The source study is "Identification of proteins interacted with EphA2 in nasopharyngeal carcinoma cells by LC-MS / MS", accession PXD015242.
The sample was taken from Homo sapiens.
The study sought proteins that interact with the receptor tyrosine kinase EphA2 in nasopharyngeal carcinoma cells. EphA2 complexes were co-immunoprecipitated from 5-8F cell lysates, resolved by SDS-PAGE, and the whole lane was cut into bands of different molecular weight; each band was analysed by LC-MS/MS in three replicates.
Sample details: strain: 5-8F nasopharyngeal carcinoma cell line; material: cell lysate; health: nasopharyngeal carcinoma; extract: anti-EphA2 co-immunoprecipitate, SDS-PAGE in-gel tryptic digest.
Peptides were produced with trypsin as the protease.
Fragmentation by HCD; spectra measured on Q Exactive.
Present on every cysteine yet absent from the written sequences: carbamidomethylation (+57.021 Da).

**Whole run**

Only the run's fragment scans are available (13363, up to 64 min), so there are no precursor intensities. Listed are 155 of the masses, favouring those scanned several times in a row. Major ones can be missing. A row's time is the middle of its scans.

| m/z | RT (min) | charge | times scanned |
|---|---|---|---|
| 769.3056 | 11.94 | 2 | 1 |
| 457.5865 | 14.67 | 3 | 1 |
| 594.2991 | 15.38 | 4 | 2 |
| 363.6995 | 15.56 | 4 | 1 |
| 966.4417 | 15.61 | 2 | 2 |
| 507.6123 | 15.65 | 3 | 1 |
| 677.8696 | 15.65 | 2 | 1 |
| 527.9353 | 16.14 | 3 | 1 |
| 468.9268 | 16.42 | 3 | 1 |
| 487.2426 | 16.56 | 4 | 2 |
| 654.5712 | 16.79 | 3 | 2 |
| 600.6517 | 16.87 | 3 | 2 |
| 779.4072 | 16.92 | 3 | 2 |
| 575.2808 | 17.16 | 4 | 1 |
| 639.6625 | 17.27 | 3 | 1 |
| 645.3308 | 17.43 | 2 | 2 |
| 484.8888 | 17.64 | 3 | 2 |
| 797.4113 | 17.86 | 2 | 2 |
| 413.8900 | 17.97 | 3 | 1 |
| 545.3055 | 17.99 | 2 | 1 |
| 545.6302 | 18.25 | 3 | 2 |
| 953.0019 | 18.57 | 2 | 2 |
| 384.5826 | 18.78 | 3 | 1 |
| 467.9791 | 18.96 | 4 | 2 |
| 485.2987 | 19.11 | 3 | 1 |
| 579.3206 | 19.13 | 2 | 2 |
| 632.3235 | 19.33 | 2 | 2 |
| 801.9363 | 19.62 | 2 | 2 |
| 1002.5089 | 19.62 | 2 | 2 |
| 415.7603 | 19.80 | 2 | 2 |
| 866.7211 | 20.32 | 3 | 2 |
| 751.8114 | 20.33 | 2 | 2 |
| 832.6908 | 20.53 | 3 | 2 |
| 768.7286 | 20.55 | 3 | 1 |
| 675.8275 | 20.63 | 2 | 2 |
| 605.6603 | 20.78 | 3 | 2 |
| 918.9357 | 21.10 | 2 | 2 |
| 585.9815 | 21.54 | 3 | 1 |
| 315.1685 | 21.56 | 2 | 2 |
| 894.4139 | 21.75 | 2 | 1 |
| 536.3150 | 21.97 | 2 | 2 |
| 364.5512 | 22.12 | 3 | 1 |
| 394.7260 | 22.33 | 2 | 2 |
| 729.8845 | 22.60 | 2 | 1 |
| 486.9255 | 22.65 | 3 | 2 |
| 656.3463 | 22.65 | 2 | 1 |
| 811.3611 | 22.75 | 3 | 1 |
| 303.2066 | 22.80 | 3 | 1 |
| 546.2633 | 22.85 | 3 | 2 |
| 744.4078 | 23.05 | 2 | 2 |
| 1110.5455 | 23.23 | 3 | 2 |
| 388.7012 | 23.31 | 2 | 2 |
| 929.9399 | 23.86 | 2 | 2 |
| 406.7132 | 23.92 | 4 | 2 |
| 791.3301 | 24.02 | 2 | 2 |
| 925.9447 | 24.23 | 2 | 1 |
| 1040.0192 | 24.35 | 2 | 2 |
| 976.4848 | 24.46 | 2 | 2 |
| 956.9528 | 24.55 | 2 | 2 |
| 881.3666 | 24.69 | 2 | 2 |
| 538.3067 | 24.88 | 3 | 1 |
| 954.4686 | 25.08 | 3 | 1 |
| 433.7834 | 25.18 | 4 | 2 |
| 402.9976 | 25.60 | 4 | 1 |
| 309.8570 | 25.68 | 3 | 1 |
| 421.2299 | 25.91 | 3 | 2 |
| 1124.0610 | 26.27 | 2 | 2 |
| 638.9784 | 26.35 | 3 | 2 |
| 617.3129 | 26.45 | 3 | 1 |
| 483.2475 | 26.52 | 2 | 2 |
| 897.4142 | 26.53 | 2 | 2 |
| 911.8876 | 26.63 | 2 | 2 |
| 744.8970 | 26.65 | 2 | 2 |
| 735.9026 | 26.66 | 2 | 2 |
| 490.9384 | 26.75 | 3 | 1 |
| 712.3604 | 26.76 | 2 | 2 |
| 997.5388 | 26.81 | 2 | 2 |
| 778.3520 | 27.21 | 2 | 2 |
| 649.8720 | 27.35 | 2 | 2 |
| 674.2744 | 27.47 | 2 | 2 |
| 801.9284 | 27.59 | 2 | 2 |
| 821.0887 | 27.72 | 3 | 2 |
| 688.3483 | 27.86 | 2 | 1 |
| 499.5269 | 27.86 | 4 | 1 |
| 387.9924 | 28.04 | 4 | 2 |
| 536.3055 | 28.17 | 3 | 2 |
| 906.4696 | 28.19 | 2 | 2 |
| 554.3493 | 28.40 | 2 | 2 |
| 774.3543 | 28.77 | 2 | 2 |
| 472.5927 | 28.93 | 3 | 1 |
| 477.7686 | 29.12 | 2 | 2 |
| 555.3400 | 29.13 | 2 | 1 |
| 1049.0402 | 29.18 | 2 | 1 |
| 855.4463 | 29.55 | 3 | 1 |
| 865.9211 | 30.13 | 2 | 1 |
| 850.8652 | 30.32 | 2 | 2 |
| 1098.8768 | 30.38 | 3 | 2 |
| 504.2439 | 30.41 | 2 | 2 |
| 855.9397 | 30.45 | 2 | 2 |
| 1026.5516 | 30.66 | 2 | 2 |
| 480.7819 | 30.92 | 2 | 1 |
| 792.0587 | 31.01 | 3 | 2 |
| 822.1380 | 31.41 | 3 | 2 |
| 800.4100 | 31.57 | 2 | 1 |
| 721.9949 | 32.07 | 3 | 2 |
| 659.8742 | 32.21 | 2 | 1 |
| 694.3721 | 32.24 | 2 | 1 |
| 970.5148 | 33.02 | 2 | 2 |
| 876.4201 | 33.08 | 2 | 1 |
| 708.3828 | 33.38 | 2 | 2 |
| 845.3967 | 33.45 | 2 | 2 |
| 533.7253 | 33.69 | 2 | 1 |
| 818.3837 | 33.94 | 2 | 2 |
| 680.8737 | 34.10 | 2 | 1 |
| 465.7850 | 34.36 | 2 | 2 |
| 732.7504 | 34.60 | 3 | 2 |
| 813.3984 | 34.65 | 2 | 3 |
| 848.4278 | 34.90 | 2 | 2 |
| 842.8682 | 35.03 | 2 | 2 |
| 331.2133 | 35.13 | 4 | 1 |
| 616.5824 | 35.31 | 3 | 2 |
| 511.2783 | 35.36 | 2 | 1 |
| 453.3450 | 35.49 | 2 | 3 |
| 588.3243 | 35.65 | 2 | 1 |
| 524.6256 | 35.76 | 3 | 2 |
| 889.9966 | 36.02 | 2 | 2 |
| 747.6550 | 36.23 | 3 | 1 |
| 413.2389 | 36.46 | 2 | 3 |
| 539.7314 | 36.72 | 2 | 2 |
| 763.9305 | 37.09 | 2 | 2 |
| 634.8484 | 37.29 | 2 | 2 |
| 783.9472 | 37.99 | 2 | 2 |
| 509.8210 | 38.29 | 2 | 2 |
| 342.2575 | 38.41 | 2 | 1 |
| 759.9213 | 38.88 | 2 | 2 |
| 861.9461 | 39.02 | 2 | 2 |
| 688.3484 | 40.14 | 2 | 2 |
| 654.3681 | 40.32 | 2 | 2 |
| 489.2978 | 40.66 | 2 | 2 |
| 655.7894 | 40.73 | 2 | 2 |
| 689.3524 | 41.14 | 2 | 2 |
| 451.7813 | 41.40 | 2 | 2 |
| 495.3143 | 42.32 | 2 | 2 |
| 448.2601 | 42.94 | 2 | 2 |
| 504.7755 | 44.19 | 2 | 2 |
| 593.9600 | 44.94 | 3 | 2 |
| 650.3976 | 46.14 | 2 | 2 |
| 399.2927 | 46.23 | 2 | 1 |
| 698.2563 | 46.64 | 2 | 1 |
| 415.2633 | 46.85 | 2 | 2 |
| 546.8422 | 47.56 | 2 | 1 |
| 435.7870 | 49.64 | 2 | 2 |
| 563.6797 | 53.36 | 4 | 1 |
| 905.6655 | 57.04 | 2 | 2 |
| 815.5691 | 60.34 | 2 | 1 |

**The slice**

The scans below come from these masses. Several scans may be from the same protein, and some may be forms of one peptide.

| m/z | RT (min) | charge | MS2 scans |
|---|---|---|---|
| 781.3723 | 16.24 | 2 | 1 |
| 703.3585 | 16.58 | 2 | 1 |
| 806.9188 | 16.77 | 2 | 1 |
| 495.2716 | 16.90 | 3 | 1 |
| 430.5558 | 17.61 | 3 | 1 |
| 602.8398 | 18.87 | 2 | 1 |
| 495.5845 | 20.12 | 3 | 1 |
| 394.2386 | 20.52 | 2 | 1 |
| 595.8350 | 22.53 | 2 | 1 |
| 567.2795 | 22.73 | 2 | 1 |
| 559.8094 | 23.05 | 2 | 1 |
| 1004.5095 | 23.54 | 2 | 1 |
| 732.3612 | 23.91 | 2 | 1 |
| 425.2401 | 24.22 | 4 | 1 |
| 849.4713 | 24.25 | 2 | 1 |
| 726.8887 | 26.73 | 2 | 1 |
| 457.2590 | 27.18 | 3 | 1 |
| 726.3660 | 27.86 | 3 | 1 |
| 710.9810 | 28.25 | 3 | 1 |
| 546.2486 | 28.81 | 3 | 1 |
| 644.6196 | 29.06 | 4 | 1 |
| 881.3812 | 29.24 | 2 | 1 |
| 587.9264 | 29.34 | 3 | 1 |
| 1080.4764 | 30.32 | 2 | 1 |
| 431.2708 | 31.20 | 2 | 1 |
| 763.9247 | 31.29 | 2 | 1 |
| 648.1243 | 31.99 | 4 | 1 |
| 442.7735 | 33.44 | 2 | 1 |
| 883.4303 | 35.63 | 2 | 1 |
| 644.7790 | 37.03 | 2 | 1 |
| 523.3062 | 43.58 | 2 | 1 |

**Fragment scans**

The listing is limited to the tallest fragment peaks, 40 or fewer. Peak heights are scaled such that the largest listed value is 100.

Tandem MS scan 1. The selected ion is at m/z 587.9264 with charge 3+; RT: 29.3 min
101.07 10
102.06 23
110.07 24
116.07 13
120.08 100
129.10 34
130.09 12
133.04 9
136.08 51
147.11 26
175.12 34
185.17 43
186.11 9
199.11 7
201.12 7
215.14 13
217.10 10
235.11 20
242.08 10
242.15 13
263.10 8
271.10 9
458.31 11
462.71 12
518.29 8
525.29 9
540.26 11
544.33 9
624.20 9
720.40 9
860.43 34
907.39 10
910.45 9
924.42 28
Assignment: FDSNCITPGTEFM(ox)AR
Confidence: probable, 90%
Fragment assignments: {"y1+": 175.12, "y4+": 540.26, "y8+": 924.42, "y8++": 462.71, "b2+": 263.10, "b5+": 624.20, "y8-CH4SO+": 860.43, "y8-NH3+": 907.39, "a2+": 235.11, "imm. E": 102.06, "imm. F": 120.08, "imm. C(cam)": 133.04}

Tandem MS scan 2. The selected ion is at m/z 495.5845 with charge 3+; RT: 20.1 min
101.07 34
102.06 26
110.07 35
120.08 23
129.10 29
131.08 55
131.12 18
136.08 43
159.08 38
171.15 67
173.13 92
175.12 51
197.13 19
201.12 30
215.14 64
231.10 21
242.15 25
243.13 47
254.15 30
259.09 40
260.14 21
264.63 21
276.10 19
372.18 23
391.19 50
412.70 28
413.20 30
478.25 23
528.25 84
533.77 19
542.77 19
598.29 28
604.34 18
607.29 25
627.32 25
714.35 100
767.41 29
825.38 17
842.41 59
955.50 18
Assignment: ASLEELQSVHSER
Confidence: secure, 99%
Fragment assignments: {"y1+": 175.12, "y3+": 391.19, "y4+": 528.25, "y4++": 264.63, "y5+": 627.32, "y6+": 714.35, "y7+": 842.41, "y8+": 955.50, "y8++": 478.25, "y9++": 542.77, "y10++": 607.29, "b2+": 159.08, "y7-NH3+": 825.38, "y7-H2O++": 412.70, "y7-NH3++": 413.20, "y9-H2O++": 533.77, "y10-H2O++": 598.29, "b3-H2O+": 254.15, "a2+": 131.08, "SL-CO internal": 173.13, "SL internal": 201.12, "LE-CO internal": 215.14, "EE-CO internal": 231.10, "LQ internal": 242.15, "LE internal": 243.13, "EE internal": 259.09, "LEE internal": 372.18, "imm. Q": 101.07, "imm. E": 102.06, "imm. H": 110.07}

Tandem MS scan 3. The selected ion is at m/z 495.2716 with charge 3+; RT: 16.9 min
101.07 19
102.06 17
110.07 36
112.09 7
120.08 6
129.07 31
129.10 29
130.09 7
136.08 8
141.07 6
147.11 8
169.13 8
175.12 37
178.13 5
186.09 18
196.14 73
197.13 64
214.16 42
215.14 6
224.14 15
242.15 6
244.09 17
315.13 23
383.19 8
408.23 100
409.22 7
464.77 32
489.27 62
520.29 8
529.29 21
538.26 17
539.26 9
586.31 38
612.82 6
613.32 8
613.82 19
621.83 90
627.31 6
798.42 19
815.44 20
Assignment: QIANEIPVSSNRR
Confidence: secure, 99%
Fragment assignments: {"y1+": 175.12, "y7+": 815.44, "y7++": 408.23, "y8++": 464.77, "y9++": 529.29, "y10++": 586.31, "y11++": 621.83, "b2+": 242.15, "y7-NH3+": 798.42, "y9-H2O++": 520.29, "y11-H2O++": 612.82, "y11-NH3++": 613.32, "b2-H2O+": 224.14, "b4-H2O+": 409.22, "b5-H2O+": 538.26, "a1+": 101.07, "a2+": 214.16, "precursor-H2O+++": 489.27, "PV-CO internal": 169.13, "AN internal": 186.09, "PV internal": 197.13, "NE internal": 244.09, "ANE internal": 315.13, "imm. E": 102.06, "imm. R-NH3": 112.09}

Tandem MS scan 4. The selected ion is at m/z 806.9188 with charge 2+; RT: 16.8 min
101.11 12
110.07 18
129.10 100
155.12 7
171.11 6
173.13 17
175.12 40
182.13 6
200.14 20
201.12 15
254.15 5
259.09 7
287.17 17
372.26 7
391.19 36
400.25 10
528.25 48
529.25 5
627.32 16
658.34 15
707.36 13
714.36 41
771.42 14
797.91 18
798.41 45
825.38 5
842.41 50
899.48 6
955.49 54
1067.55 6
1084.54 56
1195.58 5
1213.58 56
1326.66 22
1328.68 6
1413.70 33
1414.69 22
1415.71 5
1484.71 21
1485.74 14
Against scan 2, the neutral mass is about 128.09 Da heavier. Recurring here: that scan's y1+, y3+, y4+, y5+, y6+, y7+ and y8+. Shifted by that mass: scan 2's b2+ to 287.17 (b3+ here).
Assignment: KASLEELQSVHSER
Confidence: secure, 99%
Fragment assignments: {"y1+": 175.12, "y3+": 391.19, "y4+": 528.25, "y5+": 627.32, "y6+": 714.36, "y7+": 842.41, "y8+": 955.49, "y9+": 1084.54, "y10+": 1213.58, "y11+": 1326.66, "y12+": 1413.70, "y12++": 707.36, "b2+": 200.14, "b3+": 287.17, "b4+": 400.25, "b6+": 658.34, "b7+": 771.42, "b8+": 899.48, "y7-NH3+": 825.38, "b2-H2O+": 182.13, "a1+": 101.11, "a4+": 372.26, "precursor-H2O++": 797.91, "precursor-NH3++": 798.41, "SL-CO internal": 173.13, "SL internal": 201.12, "EE internal": 259.09, "imm. H": 110.07}

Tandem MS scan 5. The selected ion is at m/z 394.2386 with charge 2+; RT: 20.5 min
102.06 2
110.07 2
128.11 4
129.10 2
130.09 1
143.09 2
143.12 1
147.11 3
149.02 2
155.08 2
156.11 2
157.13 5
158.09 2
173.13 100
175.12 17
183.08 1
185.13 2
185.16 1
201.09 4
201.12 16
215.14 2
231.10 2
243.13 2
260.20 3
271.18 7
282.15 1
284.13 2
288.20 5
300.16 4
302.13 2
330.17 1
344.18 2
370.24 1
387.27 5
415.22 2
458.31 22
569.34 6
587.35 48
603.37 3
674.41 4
Assignment: SLEAVIR
Confidence: secure, 98%
Fragment assignments: {"y1+": 175.12, "y2+": 288.20, "y3+": 387.27, "y4+": 458.31, "y5+": 587.35, "b2+": 201.12, "b3+": 330.17, "y1-NH3+": 158.09, "y2-NH3+": 271.18, "y3-NH3+": 370.24, "y5-H2O+": 569.34, "a2+": 173.13, "EA-H2O internal": 183.08, "EA internal": 201.09, "LE-CO internal": 215.14, "LE internal": 243.13, "EAV-H2O internal": 282.15, "EAV internal": 300.16, "imm. E": 102.06}

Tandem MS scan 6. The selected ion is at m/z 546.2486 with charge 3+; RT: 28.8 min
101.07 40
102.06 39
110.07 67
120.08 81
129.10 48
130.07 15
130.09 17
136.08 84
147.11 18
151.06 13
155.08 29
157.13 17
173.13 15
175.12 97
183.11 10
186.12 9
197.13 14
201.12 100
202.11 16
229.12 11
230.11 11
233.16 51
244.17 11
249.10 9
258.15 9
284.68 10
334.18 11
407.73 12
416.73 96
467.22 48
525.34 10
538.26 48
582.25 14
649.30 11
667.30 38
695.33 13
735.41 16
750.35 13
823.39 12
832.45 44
Assignment: DLEHSLQM(ox)EAYER
Confidence: secure, 99%
Fragment assignments: {"y1+": 175.12, "y3+": 467.22, "y4+": 538.26, "y5+": 667.30, "b2+": 229.12, "b5+": 582.25, "b6+": 695.33, "b7+": 823.39, "y5-H2O+": 649.30, "a2+": 201.12, "imm. Q": 101.07, "imm. E": 102.06, "imm. H": 110.07, "imm. Y": 136.08}

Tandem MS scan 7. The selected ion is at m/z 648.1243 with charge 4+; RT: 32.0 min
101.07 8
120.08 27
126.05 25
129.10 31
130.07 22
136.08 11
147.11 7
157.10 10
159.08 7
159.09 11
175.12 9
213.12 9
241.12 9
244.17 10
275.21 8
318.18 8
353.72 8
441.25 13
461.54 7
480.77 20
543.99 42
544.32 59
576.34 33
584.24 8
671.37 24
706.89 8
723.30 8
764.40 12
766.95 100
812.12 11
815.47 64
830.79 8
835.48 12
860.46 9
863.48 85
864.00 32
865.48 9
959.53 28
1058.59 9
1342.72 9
Assignment: VGQRPPVEPPPE(me)PTLLALQRPQR
Confidence: outside chance, 25%
Lower-ranked matches: VGQRPPVEPPPEPTLLALQR(me)PQR [outside chance, 5%]
Same sequence; the site is what is uncertain.
Fragment assignments, assuming the first: {"y1+": 175.12, "y13++": 766.95, "y14++": 815.47, "y14+++": 543.99, "y15++": 864.00, "y15+++": 576.34, "y22+++": 830.79, "b2+": 157.10, "b4+": 441.25, "b6++": 318.18, "b8+": 863.48, "b9++": 480.77, "a2+": 129.10, "a8+": 835.48, "PE(me)-CO internal": 213.12, "PE(me) internal": 241.12, "imm. Q": 101.07, "y14+++ 13C": 544.32}

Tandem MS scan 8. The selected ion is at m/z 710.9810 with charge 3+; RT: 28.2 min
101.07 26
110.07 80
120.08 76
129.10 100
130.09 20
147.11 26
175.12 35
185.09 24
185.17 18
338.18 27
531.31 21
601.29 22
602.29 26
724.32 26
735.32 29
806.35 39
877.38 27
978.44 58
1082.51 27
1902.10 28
Assignment: QM(ox)FGPFPSSSATAACNATNR
Confidence: probable, 90%
Fragment assignments: {"y1+": 175.12, "y6+": 735.32, "y7+": 806.35, "y8+": 877.38, "y9+": 978.44, "b6+": 724.32, "a1+": 101.07, "PS internal": 185.09, "imm. F": 120.08}

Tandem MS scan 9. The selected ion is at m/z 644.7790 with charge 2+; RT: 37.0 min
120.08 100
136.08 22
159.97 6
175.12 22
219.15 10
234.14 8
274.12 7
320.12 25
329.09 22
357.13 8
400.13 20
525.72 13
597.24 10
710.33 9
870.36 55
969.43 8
Assignment: GDFVCIFCDR
Confidence: secure, 99%
Fragment assignments: {"y1+": 175.12, "y4+": 597.24, "y5+": 710.33, "y6+": 870.36, "y7+": 969.43, "b3+": 320.12, "CI internal": 274.12, "imm. F": 120.08}

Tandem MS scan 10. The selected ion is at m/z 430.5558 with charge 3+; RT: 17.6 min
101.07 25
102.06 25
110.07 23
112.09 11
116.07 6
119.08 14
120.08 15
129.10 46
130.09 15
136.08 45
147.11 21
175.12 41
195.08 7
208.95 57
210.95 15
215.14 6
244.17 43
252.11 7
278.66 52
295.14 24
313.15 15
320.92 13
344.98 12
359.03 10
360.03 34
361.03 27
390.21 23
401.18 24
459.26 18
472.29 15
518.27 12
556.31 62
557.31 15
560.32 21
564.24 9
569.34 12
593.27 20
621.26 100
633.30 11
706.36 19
Assignment: RDEYGLPSQPK
Confidence: secure, 99%
Fragment assignments: {"y1+": 147.11, "y2+": 244.17, "y4+": 459.26, "y5+": 556.31, "y5++": 278.66, "b3+": 401.18, "b4+": 564.24, "b5+": 621.26, "y1-H2O+": 129.10, "y1-NH3+": 130.09, "a5+": 593.27, "PSQ-H2O internal": 295.14, "PSQ internal": 313.15, "imm. Q": 101.07, "imm. E": 102.06, "imm. R-NH3": 112.09, "imm. Y": 136.08}

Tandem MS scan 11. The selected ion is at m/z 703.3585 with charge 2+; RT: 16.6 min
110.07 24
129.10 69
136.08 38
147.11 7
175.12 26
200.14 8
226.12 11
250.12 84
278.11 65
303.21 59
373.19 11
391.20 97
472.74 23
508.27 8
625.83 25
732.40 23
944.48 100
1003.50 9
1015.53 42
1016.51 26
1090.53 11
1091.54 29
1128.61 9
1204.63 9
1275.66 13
Assignment: NYLAPDATAADKR
Confidence: secure, 99%
Fragment assignments: {"y1+": 175.12, "y2+": 303.21, "y7+": 732.40, "y9+": 944.48, "y9++": 472.74, "y10+": 1015.53, "y10++": 508.27, "y11+": 1128.61, "b2+": 278.11, "b3+": 391.20, "b3-H2O+": 373.19, "a2+": 250.12, "imm. Y": 136.08}

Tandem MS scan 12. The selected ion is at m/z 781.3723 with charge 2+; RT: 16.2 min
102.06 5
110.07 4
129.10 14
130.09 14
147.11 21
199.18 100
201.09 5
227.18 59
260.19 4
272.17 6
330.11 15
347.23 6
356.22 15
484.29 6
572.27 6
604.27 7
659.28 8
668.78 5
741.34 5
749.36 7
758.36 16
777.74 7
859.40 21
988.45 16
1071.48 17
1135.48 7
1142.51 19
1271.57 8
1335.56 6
Assignment: LLEAM(ox)ETCNHSLK
Confidence: secure, 99%
Fragment assignments: {"y1+": 147.11, "y2+": 260.19, "y3+": 347.23, "y4+": 484.29, "y6+": 758.36, "y7+": 859.40, "y8+": 988.45, "y9+": 1135.48, "y11+": 1335.56, "b2+": 227.18, "b3+": 356.22, "y1-H2O+": 129.10, "y1-NH3+": 130.09, "y6-NH3+": 741.34, "y11-CH4SO+": 1271.57, "y11-H2O++": 659.28, "a2+": 199.18, "EA internal": 201.09, "imm. E": 102.06, "imm. H": 110.07}

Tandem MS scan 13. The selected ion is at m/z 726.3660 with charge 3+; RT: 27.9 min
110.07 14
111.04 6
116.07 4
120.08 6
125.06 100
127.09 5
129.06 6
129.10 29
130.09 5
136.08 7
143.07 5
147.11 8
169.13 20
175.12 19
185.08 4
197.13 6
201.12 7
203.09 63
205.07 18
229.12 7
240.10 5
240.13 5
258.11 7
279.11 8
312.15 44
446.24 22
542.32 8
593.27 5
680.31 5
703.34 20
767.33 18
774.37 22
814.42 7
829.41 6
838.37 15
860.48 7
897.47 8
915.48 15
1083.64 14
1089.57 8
Assignment: GGLKIESETPVDLASSM(ox)PSSR
Confidence: probable, 90%
Fragment assignments: {"y1+": 175.12, "y4+": 446.24, "y5+": 593.27, "y6+": 680.31, "y7+": 767.33, "y8+": 838.37, "b8+": 814.42, "b9+": 915.48, "y7-CH4SO+": 703.34, "y8-CH4SO+": 774.37, "b9-H2O+": 897.47}

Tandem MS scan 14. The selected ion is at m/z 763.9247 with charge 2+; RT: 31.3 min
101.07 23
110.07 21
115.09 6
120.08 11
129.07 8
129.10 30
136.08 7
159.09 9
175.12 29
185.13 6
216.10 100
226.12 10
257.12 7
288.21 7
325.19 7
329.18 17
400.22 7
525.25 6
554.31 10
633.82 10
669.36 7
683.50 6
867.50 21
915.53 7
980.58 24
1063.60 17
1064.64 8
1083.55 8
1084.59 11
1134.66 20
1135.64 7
Assignment: TNIAM(ox)LTVLHEIR
Confidence: secure, 99%
Fragment assignments: {"y1+": 175.12, "y2+": 288.21, "y4+": 554.31, "y7+": 867.50, "y8+": 980.58, "b2+": 216.10, "b3+": 329.18, "b4+": 400.22, "y10-CH4SO+": 1134.66, "IA internal": 185.13, "imm. H": 110.07}

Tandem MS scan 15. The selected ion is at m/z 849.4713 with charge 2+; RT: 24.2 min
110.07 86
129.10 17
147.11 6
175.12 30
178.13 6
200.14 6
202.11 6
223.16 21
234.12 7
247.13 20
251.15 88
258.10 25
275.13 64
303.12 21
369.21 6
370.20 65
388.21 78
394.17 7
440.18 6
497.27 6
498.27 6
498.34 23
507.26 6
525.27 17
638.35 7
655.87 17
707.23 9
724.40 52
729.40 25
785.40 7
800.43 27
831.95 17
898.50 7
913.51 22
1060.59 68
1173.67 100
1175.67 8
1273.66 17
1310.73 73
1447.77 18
Assignment: LHHHLFLAGLQQQR
Confidence: secure, 99%
Fragment assignments: {"y1+": 175.12, "y6+": 729.40, "y7+": 800.43, "y8+": 913.51, "y9+": 1060.59, "y10+": 1173.67, "y11+": 1310.73, "y11++": 655.87, "y12+": 1447.77, "y12++": 724.40, "b2+": 251.15, "b3+": 388.21, "b4+": 525.27, "b5+": 638.35, "b7+": 898.50, "b3-H2O+": 370.20, "b4-H2O+": 507.26, "a2+": 223.16, "a4+": 497.27, "HH-CO internal": 247.13, "HH internal": 275.13, "imm. H": 110.07}

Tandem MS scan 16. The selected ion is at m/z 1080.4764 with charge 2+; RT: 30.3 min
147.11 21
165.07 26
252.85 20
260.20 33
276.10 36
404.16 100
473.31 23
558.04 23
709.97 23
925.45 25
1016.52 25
Assignment: M(ox)QQLNNM(ox)DEVCYENVLK
Confidence: probable, 90%
Fragment assignments: {"y1+": 147.11, "y2+": 260.20, "y4+": 473.31, "y7+": 925.45, "b2+": 276.10, "b3+": 404.16}

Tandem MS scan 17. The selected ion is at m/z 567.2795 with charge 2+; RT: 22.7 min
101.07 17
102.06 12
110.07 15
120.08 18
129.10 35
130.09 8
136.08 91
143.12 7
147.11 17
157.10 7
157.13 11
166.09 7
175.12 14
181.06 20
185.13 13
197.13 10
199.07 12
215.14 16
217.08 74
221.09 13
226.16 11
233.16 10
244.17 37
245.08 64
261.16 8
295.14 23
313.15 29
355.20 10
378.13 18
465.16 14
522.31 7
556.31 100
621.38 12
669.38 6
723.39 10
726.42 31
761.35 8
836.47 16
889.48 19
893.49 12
Against scan 10, the neutral mass is about 156.10 Da lighter. Recurring here: that scan's y1+, y2+ and y5+. Shifted by that mass: scan 10's b3+ to 245.08 (b2+ here), b5+ to 465.16 (b4+ here).
Assignment: DEYGLPSQPK
Confidence: secure, 99%
Fragment assignments: {"y1+": 147.11, "y2+": 244.17, "y5+": 556.31, "y7+": 726.42, "y8+": 889.48, "b2+": 245.08, "b4+": 465.16, "y1-H2O+": 129.10, "y1-NH3+": 130.09, "y2-H2O+": 226.16, "y3-NH3+": 355.20, "a2+": 217.08, "YG internal": 221.09, "PSQ-H2O internal": 295.14, "PSQ internal": 313.15, "imm. Q": 101.07, "imm. E": 102.06, "imm. Y": 136.08}

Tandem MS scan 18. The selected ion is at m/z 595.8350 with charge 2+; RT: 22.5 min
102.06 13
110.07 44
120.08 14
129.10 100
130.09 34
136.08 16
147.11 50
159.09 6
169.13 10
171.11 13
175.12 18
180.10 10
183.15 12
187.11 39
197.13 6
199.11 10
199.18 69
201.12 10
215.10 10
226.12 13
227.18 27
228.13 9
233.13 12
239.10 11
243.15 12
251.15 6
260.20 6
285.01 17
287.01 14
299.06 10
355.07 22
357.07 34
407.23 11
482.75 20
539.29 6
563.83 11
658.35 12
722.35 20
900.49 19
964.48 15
Assignment: ILNKWEM(ox)LK
Confidence: secure, 99%
Fragment assignments: {"y1+": 147.11, "y2+": 260.20, "y3+": 407.23, "y5+": 722.35, "y7+": 964.48, "y7++": 482.75, "y8++": 539.29, "b2+": 227.18, "y1-H2O+": 129.10, "y1-NH3+": 130.09, "y7-CH4SO+": 900.49, "a2+": 199.18, "precursor-CH4SO++": 563.83, "imm. E": 102.06, "imm. W": 159.09}

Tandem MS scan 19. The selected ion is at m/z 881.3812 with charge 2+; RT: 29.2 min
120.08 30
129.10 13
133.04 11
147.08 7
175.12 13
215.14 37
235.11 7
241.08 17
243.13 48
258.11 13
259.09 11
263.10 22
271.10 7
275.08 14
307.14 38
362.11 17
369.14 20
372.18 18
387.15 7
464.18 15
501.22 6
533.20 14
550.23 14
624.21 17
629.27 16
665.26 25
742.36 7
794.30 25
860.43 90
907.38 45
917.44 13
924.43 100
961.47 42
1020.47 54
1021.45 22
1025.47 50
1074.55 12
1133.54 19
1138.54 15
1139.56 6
Same neutral mass as scan 1, in a different charge state and at about the same time. The peaks in common include that scan's b2+, b5+, y1+ and y8+.
Assignment: FDSNCITPGTEFM(ox)AR
Confidence: probable, 90%
Fragment assignments: {"y1+": 175.12, "y8+": 924.43, "y9+": 1025.47, "y10+": 1138.54, "b2+": 263.10, "b4+": 464.18, "b5+": 624.21, "y8-CH4SO+": 860.43, "y8-NH3+": 907.38, "y9-CH4SO+": 961.47, "a2+": 235.11, "SNC internal": 362.11, "imm. F": 120.08, "imm. C(cam)": 133.04}

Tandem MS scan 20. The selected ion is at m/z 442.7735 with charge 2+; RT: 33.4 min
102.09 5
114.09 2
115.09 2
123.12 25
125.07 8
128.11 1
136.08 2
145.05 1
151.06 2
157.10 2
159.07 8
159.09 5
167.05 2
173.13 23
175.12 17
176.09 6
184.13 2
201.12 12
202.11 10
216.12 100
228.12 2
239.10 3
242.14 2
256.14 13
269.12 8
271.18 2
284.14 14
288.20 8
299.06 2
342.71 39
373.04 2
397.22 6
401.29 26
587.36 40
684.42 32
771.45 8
Assignment: ISPWLLR
Confidence: secure, 99%
Fragment assignments: {"y1+": 175.12, "y2+": 288.20, "y3+": 401.29, "y4+": 587.36, "y5+": 684.42, "y5++": 342.71, "y6+": 771.45, "b2+": 201.12, "y2-NH3+": 271.18, "a2+": 173.13, "PW-CO internal": 256.14, "PW internal": 284.14, "PWL internal": 397.22, "imm. W": 159.09}

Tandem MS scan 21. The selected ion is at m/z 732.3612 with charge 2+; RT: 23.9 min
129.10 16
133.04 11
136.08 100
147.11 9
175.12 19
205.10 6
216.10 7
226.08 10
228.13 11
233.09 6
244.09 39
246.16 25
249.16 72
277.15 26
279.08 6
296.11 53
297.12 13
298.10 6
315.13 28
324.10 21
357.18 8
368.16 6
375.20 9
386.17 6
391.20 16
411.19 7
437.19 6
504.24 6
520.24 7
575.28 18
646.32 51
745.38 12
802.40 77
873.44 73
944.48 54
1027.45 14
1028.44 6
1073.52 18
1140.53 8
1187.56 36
Assignment: YLNEAAGVAAEEAR
Confidence: secure, 99%
Fragment assignments: {"y1+": 175.12, "y2+": 246.16, "y3+": 375.20, "y4+": 504.24, "y5+": 575.28, "y6+": 646.32, "y7+": 745.38, "y8+": 802.40, "y9+": 873.44, "y10+": 944.48, "y11+": 1073.52, "y12+": 1187.56, "b2+": 277.15, "b3+": 391.20, "b4+": 520.24, "a2+": 249.16, "NE-CO internal": 216.10, "NE-H2O internal": 226.08, "LN internal": 228.13, "NE internal": 244.09, "NEA-H2O internal": 297.12, "NEA internal": 315.13, "LNE internal": 357.18, "NEAA internal": 386.17, "imm. Y": 136.08}

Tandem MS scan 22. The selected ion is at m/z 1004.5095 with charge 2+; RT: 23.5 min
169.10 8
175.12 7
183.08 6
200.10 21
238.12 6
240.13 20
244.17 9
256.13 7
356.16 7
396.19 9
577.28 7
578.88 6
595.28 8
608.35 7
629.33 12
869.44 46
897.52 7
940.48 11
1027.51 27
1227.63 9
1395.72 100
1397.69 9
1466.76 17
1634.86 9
Assignment: AQSSPAAPASLSAPE(me)PASQAR
Confidence: probable, 85%
Fragment assignments: {"y1+": 175.12, "y6+": 629.33, "y8+": 869.44, "y9+": 940.48, "y10+": 1027.51, "y12+": 1227.63, "y14+": 1395.72, "y15+": 1466.76, "y17+": 1634.86, "b2+": 200.10, "b2-NH3+": 183.08, "b4-H2O+": 356.16, "b7-H2O+": 595.28, "PA internal": 169.10, "SPA-H2O internal": 238.12, "PAA internal": 240.13, "SPA internal": 256.13}

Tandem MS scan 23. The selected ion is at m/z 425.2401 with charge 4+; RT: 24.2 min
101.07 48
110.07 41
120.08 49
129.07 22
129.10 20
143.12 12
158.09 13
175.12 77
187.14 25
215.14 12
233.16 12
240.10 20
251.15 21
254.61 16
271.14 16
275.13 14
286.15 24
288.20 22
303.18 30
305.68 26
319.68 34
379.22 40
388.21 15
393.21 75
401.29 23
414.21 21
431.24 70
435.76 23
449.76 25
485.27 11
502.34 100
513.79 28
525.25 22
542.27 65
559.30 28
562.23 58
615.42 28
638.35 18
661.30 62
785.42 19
Same neutral mass as scan 15, at another charge and at about the same time. The peaks in common include that scan's b2+, b3+, b5+ and y1+.
Assignment: LHHHLFLAGLQQQR
Confidence: secure, 99%
Fragment assignments: {"y1+": 175.12, "y2+": 303.18, "y3+": 431.24, "y4+": 559.30, "b2+": 251.15, "b3+": 388.21, "b5+": 638.35, "b5++": 319.68, "b6+": 785.42, "b6++": 393.21, "b7++": 449.76, "b8++": 485.27, "b9++": 513.79, "y1-NH3+": 158.09, "y2-NH3+": 286.15, "y3-NH3+": 414.21, "y4-NH3+": 542.27, "AG internal": 129.07, "HH internal": 275.13, "imm. Q": 101.07, "imm. H": 110.07, "imm. F": 120.08}

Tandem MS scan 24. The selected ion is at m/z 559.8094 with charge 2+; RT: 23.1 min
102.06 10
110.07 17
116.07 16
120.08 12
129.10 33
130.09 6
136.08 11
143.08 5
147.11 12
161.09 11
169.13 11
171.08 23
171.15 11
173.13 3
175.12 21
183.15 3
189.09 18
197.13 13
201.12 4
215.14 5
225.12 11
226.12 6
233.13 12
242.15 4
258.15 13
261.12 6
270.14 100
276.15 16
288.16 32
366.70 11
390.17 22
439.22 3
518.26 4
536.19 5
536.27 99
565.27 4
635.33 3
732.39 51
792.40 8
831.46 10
Assignment: STVVPVPYEK
Confidence: secure, 99%
Fragment assignments: {"y1+": 147.11, "y2+": 276.15, "y3+": 439.22, "y4+": 536.27, "y5+": 635.33, "y6+": 732.39, "y6++": 366.70, "y7+": 831.46, "b2+": 189.09, "b3+": 288.16, "y1-H2O+": 129.10, "y1-NH3+": 130.09, "y2-H2O+": 258.15, "y4-H2O+": 518.26, "b2-H2O+": 171.08, "b3-H2O+": 270.14, "a2+": 161.09, "VP-CO internal": 169.13, "TV-CO internal": 173.13, "VP internal": 197.13, "TV internal": 201.12, "PY-CO internal": 233.13, "PY internal": 261.12, "PYE internal": 390.17, "imm. E": 102.06, "imm. Y": 136.08}

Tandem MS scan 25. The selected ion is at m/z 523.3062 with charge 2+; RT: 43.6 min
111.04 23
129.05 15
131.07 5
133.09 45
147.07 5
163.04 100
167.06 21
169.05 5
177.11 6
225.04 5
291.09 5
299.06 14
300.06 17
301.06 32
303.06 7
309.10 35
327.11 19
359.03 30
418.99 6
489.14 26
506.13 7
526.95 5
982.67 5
Assignment: unassigned

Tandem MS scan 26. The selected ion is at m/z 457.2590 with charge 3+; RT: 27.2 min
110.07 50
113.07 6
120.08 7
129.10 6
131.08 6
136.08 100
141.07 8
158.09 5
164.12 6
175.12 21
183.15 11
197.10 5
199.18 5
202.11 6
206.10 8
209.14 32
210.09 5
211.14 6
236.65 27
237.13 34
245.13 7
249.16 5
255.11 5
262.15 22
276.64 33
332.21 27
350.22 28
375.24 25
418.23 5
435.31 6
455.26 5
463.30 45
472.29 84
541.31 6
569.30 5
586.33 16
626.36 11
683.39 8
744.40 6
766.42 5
Assignment: HVLLYGTNPLSR
Confidence: secure, 99%
Fragment assignments: {"y1+": 175.12, "y2+": 262.15, "y3+": 375.24, "y4+": 472.29, "y4++": 236.65, "y5+": 586.33, "y7+": 744.40, "b2+": 237.13, "b3+": 350.22, "b4+": 463.30, "b5+": 626.36, "b6+": 683.39, "y1-NH3+": 158.09, "y2-NH3+": 245.13, "y4-NH3+": 455.26, "y5-NH3+": 569.30, "b3-H2O+": 332.21, "b7-H2O+": 766.42, "a2+": 209.14, "a4+": 435.31, "PL-CO internal": 183.15, "PL internal": 211.14, "imm. H": 110.07, "imm. Y": 136.08}

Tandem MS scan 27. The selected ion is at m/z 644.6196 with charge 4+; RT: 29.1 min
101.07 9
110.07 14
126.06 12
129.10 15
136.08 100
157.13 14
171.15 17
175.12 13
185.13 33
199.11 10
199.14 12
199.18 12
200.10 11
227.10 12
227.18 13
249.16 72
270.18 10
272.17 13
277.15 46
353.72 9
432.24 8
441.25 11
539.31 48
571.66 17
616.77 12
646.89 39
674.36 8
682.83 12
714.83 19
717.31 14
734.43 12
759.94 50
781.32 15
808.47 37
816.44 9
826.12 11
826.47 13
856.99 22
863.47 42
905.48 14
Assignment: VGQRPPVEPPPEPTLLALQRPQR
Confidence: probable, 90%
Fragment assignments: {"y1+": 175.12, "y11++": 646.89, "y13++": 759.94, "y14++": 808.47, "y14+++": 539.31, "y15++": 856.99, "y15+++": 571.66, "y22+++": 826.12, "b4+": 441.25, "b7+": 734.43, "b8+": 863.47, "b8++": 432.24, "a2+": 129.10, "imm. Q": 101.07}

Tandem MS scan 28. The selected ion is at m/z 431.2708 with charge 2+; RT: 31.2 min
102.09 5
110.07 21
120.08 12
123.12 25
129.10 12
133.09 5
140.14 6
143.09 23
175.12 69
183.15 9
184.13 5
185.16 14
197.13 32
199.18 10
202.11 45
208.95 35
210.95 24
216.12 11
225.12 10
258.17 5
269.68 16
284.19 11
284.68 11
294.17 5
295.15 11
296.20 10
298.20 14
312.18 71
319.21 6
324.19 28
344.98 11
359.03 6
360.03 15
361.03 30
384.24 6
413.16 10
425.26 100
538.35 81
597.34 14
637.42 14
Assignment: (pyro)-QLVLLHR
Confidence: secure, 99%
Fragment assignments: {"y1+": 175.12, "y2+": 312.18, "y3+": 425.26, "y4+": 538.35, "y4++": 269.68, "y5+": 637.42, "y5++": 319.21, "b2+": 225.12, "b3+": 324.19, "y2-H2O+": 294.17, "y2-NH3+": 295.15, "a2+": 197.13, "a3+": 296.20, "imm. H": 110.07}

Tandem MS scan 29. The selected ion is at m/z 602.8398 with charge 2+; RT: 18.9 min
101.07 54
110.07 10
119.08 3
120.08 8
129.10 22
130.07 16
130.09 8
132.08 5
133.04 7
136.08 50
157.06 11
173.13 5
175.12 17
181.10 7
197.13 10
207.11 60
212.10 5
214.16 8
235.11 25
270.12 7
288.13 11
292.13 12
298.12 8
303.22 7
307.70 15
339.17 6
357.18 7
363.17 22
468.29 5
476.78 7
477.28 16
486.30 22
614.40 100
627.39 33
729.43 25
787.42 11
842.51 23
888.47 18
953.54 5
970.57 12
Assignment: AYQIDPTLRK
Confidence: secure, 99%
Fragment assignments: {"y2+": 303.22, "y5+": 614.40, "y5++": 307.70, "y6+": 729.43, "y7+": 842.51, "y8+": 970.57, "b2+": 235.11, "b3+": 363.17, "y1-H2O+": 129.10, "y1-NH3+": 130.09, "y8-NH3+": 953.54, "y8-H2O++": 476.78, "y8-NH3++": 477.28, "a2+": 207.11, "YQ internal": 292.13, "QID internal": 357.18, "PTLR internal": 468.29, "imm. Q": 101.07, "imm. Y": 136.08}

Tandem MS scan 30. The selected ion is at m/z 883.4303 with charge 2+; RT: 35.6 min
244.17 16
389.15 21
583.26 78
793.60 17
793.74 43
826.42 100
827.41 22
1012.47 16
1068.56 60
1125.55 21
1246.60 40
Assignment: ASM(ox)TLSGYLPPLCDPK
Confidence: uncertain, 60%
Fragment assignments: {"y2+": 244.17, "y7+": 826.42, "y11+": 1246.60, "b4-H2O+": 389.15, "PPLCD internal": 583.26}

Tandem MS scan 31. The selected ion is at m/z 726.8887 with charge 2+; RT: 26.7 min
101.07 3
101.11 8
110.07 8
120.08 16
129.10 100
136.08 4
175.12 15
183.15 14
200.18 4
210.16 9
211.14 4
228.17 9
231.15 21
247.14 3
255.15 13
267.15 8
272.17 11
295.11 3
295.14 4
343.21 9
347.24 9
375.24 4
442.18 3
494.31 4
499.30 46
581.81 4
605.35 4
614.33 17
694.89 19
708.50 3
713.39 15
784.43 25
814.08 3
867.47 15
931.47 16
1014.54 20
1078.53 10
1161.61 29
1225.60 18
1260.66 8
Assignment: KVFFM(ox)AVDGVAPR
Confidence: secure, 99%
Fragment assignments: {"y1+": 175.12, "y2+": 272.17, "y3+": 343.21, "y5+": 499.30, "y6+": 614.33, "y7+": 713.39, "y8+": 784.43, "y9+": 931.47, "y10+": 1078.53, "y11+": 1225.60, "b2+": 228.17, "b3+": 375.24, "y2-NH3+": 255.15, "y9-CH4SO+": 867.47, "y10-CH4SO+": 1014.54, "y11-CH4SO+": 1161.61, "b2-H2O+": 210.16, "b2-NH3+": 211.14, "b5-CH4SO+": 605.35, "b12-H2O+": 1260.66, "a1+": 101.11, "a2+": 200.18, "a3+": 347.24, "precursor-CH4SO++": 694.89, "VF internal": 247.14, "FF-CO internal": 267.15, "FM(ox) internal": 295.11, "FF internal": 295.14, "FFM(ox) internal": 442.18, "imm. F": 120.08}

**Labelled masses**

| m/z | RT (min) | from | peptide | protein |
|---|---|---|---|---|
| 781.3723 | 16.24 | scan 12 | LLEAM(ox)ETCNHSLK | XRN1 |
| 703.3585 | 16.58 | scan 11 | NYLAPDATAADKR | AFF4 |
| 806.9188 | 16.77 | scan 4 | KASLEELQSVHSER | HDAC7 |
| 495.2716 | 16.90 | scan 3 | QIANEIPVSSNRR | XRN1 |
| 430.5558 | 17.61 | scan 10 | RDEYGLPSQPK | XRN1 |
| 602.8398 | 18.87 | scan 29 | AYQIDPTLRK | ASCC3 |
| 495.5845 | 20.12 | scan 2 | ASLEELQSVHSER | HDAC7 |
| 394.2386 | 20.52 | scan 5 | SLEAVIR | HDAC7 |
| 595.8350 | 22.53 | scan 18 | ILNKWEM(ox)LK | CDC42BPB (or a close relative) |
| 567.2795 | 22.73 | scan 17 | DEYGLPSQPK | XRN1 |
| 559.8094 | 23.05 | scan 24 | STVVPVPYEK | GTF2I |
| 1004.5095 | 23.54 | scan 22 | AQSSPAAPASLSAPE(me)PASQAR | HDAC7 |
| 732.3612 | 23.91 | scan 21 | YLNEAAGVAAEEAR | XRN1 |
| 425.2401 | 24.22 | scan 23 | LHHHLFLAGLQQQR | HDAC7 |
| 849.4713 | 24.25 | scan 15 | LHHHLFLAGLQQQR | HDAC7 |
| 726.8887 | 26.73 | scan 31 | KVFFM(ox)AVDGVAPR | XRN1 |
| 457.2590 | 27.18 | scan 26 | HVLLYGTNPLSR | HDAC7 |
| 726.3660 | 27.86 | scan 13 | GGLKIESETPVDLASSM(ox)PSSR | AFF4 |
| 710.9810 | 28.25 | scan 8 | QM(ox)FGPFPSSSATAACNATNR | ASCC3 |
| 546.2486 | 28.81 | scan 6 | DLEHSLQM(ox)EAYER | CDC42BPB |
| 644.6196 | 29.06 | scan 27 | VGQRPPVEPPPEPTLLALQRPQR | HDAC7 |
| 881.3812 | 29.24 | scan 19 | FDSNCITPGTEFM(ox)AR | XRN1 |
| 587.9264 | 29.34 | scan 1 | FDSNCITPGTEFM(ox)AR | XRN1 |
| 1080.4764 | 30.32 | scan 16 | M(ox)QQLNNM(ox)DEVCYENVLK | ASCC3 |
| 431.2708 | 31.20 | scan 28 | (pyro)-QLVLLHR | PNPLA6 |
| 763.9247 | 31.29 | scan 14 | TNIAM(ox)LTVLHEIR | ASCC3 |
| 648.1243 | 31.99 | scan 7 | VGQRPPVEPPPE(me)PTLLALQRPQR (only a guess) | HDAC7, if the peptide is right |
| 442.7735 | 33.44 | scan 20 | ISPWLLR | POLR2A |
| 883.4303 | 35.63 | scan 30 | ASM(ox)TLSGYLPPLCDPK (uncertain) | PNPLA6, if the peptide is right |
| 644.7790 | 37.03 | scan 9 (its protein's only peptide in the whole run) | GDFVCIFCDR | REST (rests on one peptide) |
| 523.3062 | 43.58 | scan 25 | unknown | - |

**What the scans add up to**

- Scans 1, 3, 10, 12, 17, 19, 21 and 31: 7 peptides of 5'-3' exoribonuclease 1 (XRN1, Q8IZH2). These scans cover residues 79-91, 128-142, 369-382, 574-586 and 1379-1401 of its 1706 residues.
- Scans 2, 4, 5, 15, 22, 23, 26 and 27: 7 peptides of Histone deacetylase 7 (HDAC7, Q8WUI4). These scans cover residues 5-41, 484-504, 571-596 and 883-889 of its 952 residues. Scan 7 may belong here too.
- Scans 6 and 18: 2 peptides of Serine/threonine-protein kinase MRCK beta (CDC42BPB, Q9Y5S2). These scans cover residues 106-114 and 433-445 of its 1711 residues. 1 of the peptides could also come from a close relative.
- Scans 8, 14, 16 and 29: 4 peptides of Activating signal cointegrator 1 complex subunit 3 (ASCC3, Q8N3C0). These scans cover residues 117-136, 506-518, 694-710 and 939-948 of its 2202 residues.
- Scans 11 and 13: 2 peptides of AF4/FMR2 family member 4 (AFF4, Q9UHB7). These scans cover residues 580-600 and 985-997 of its 1163 residues.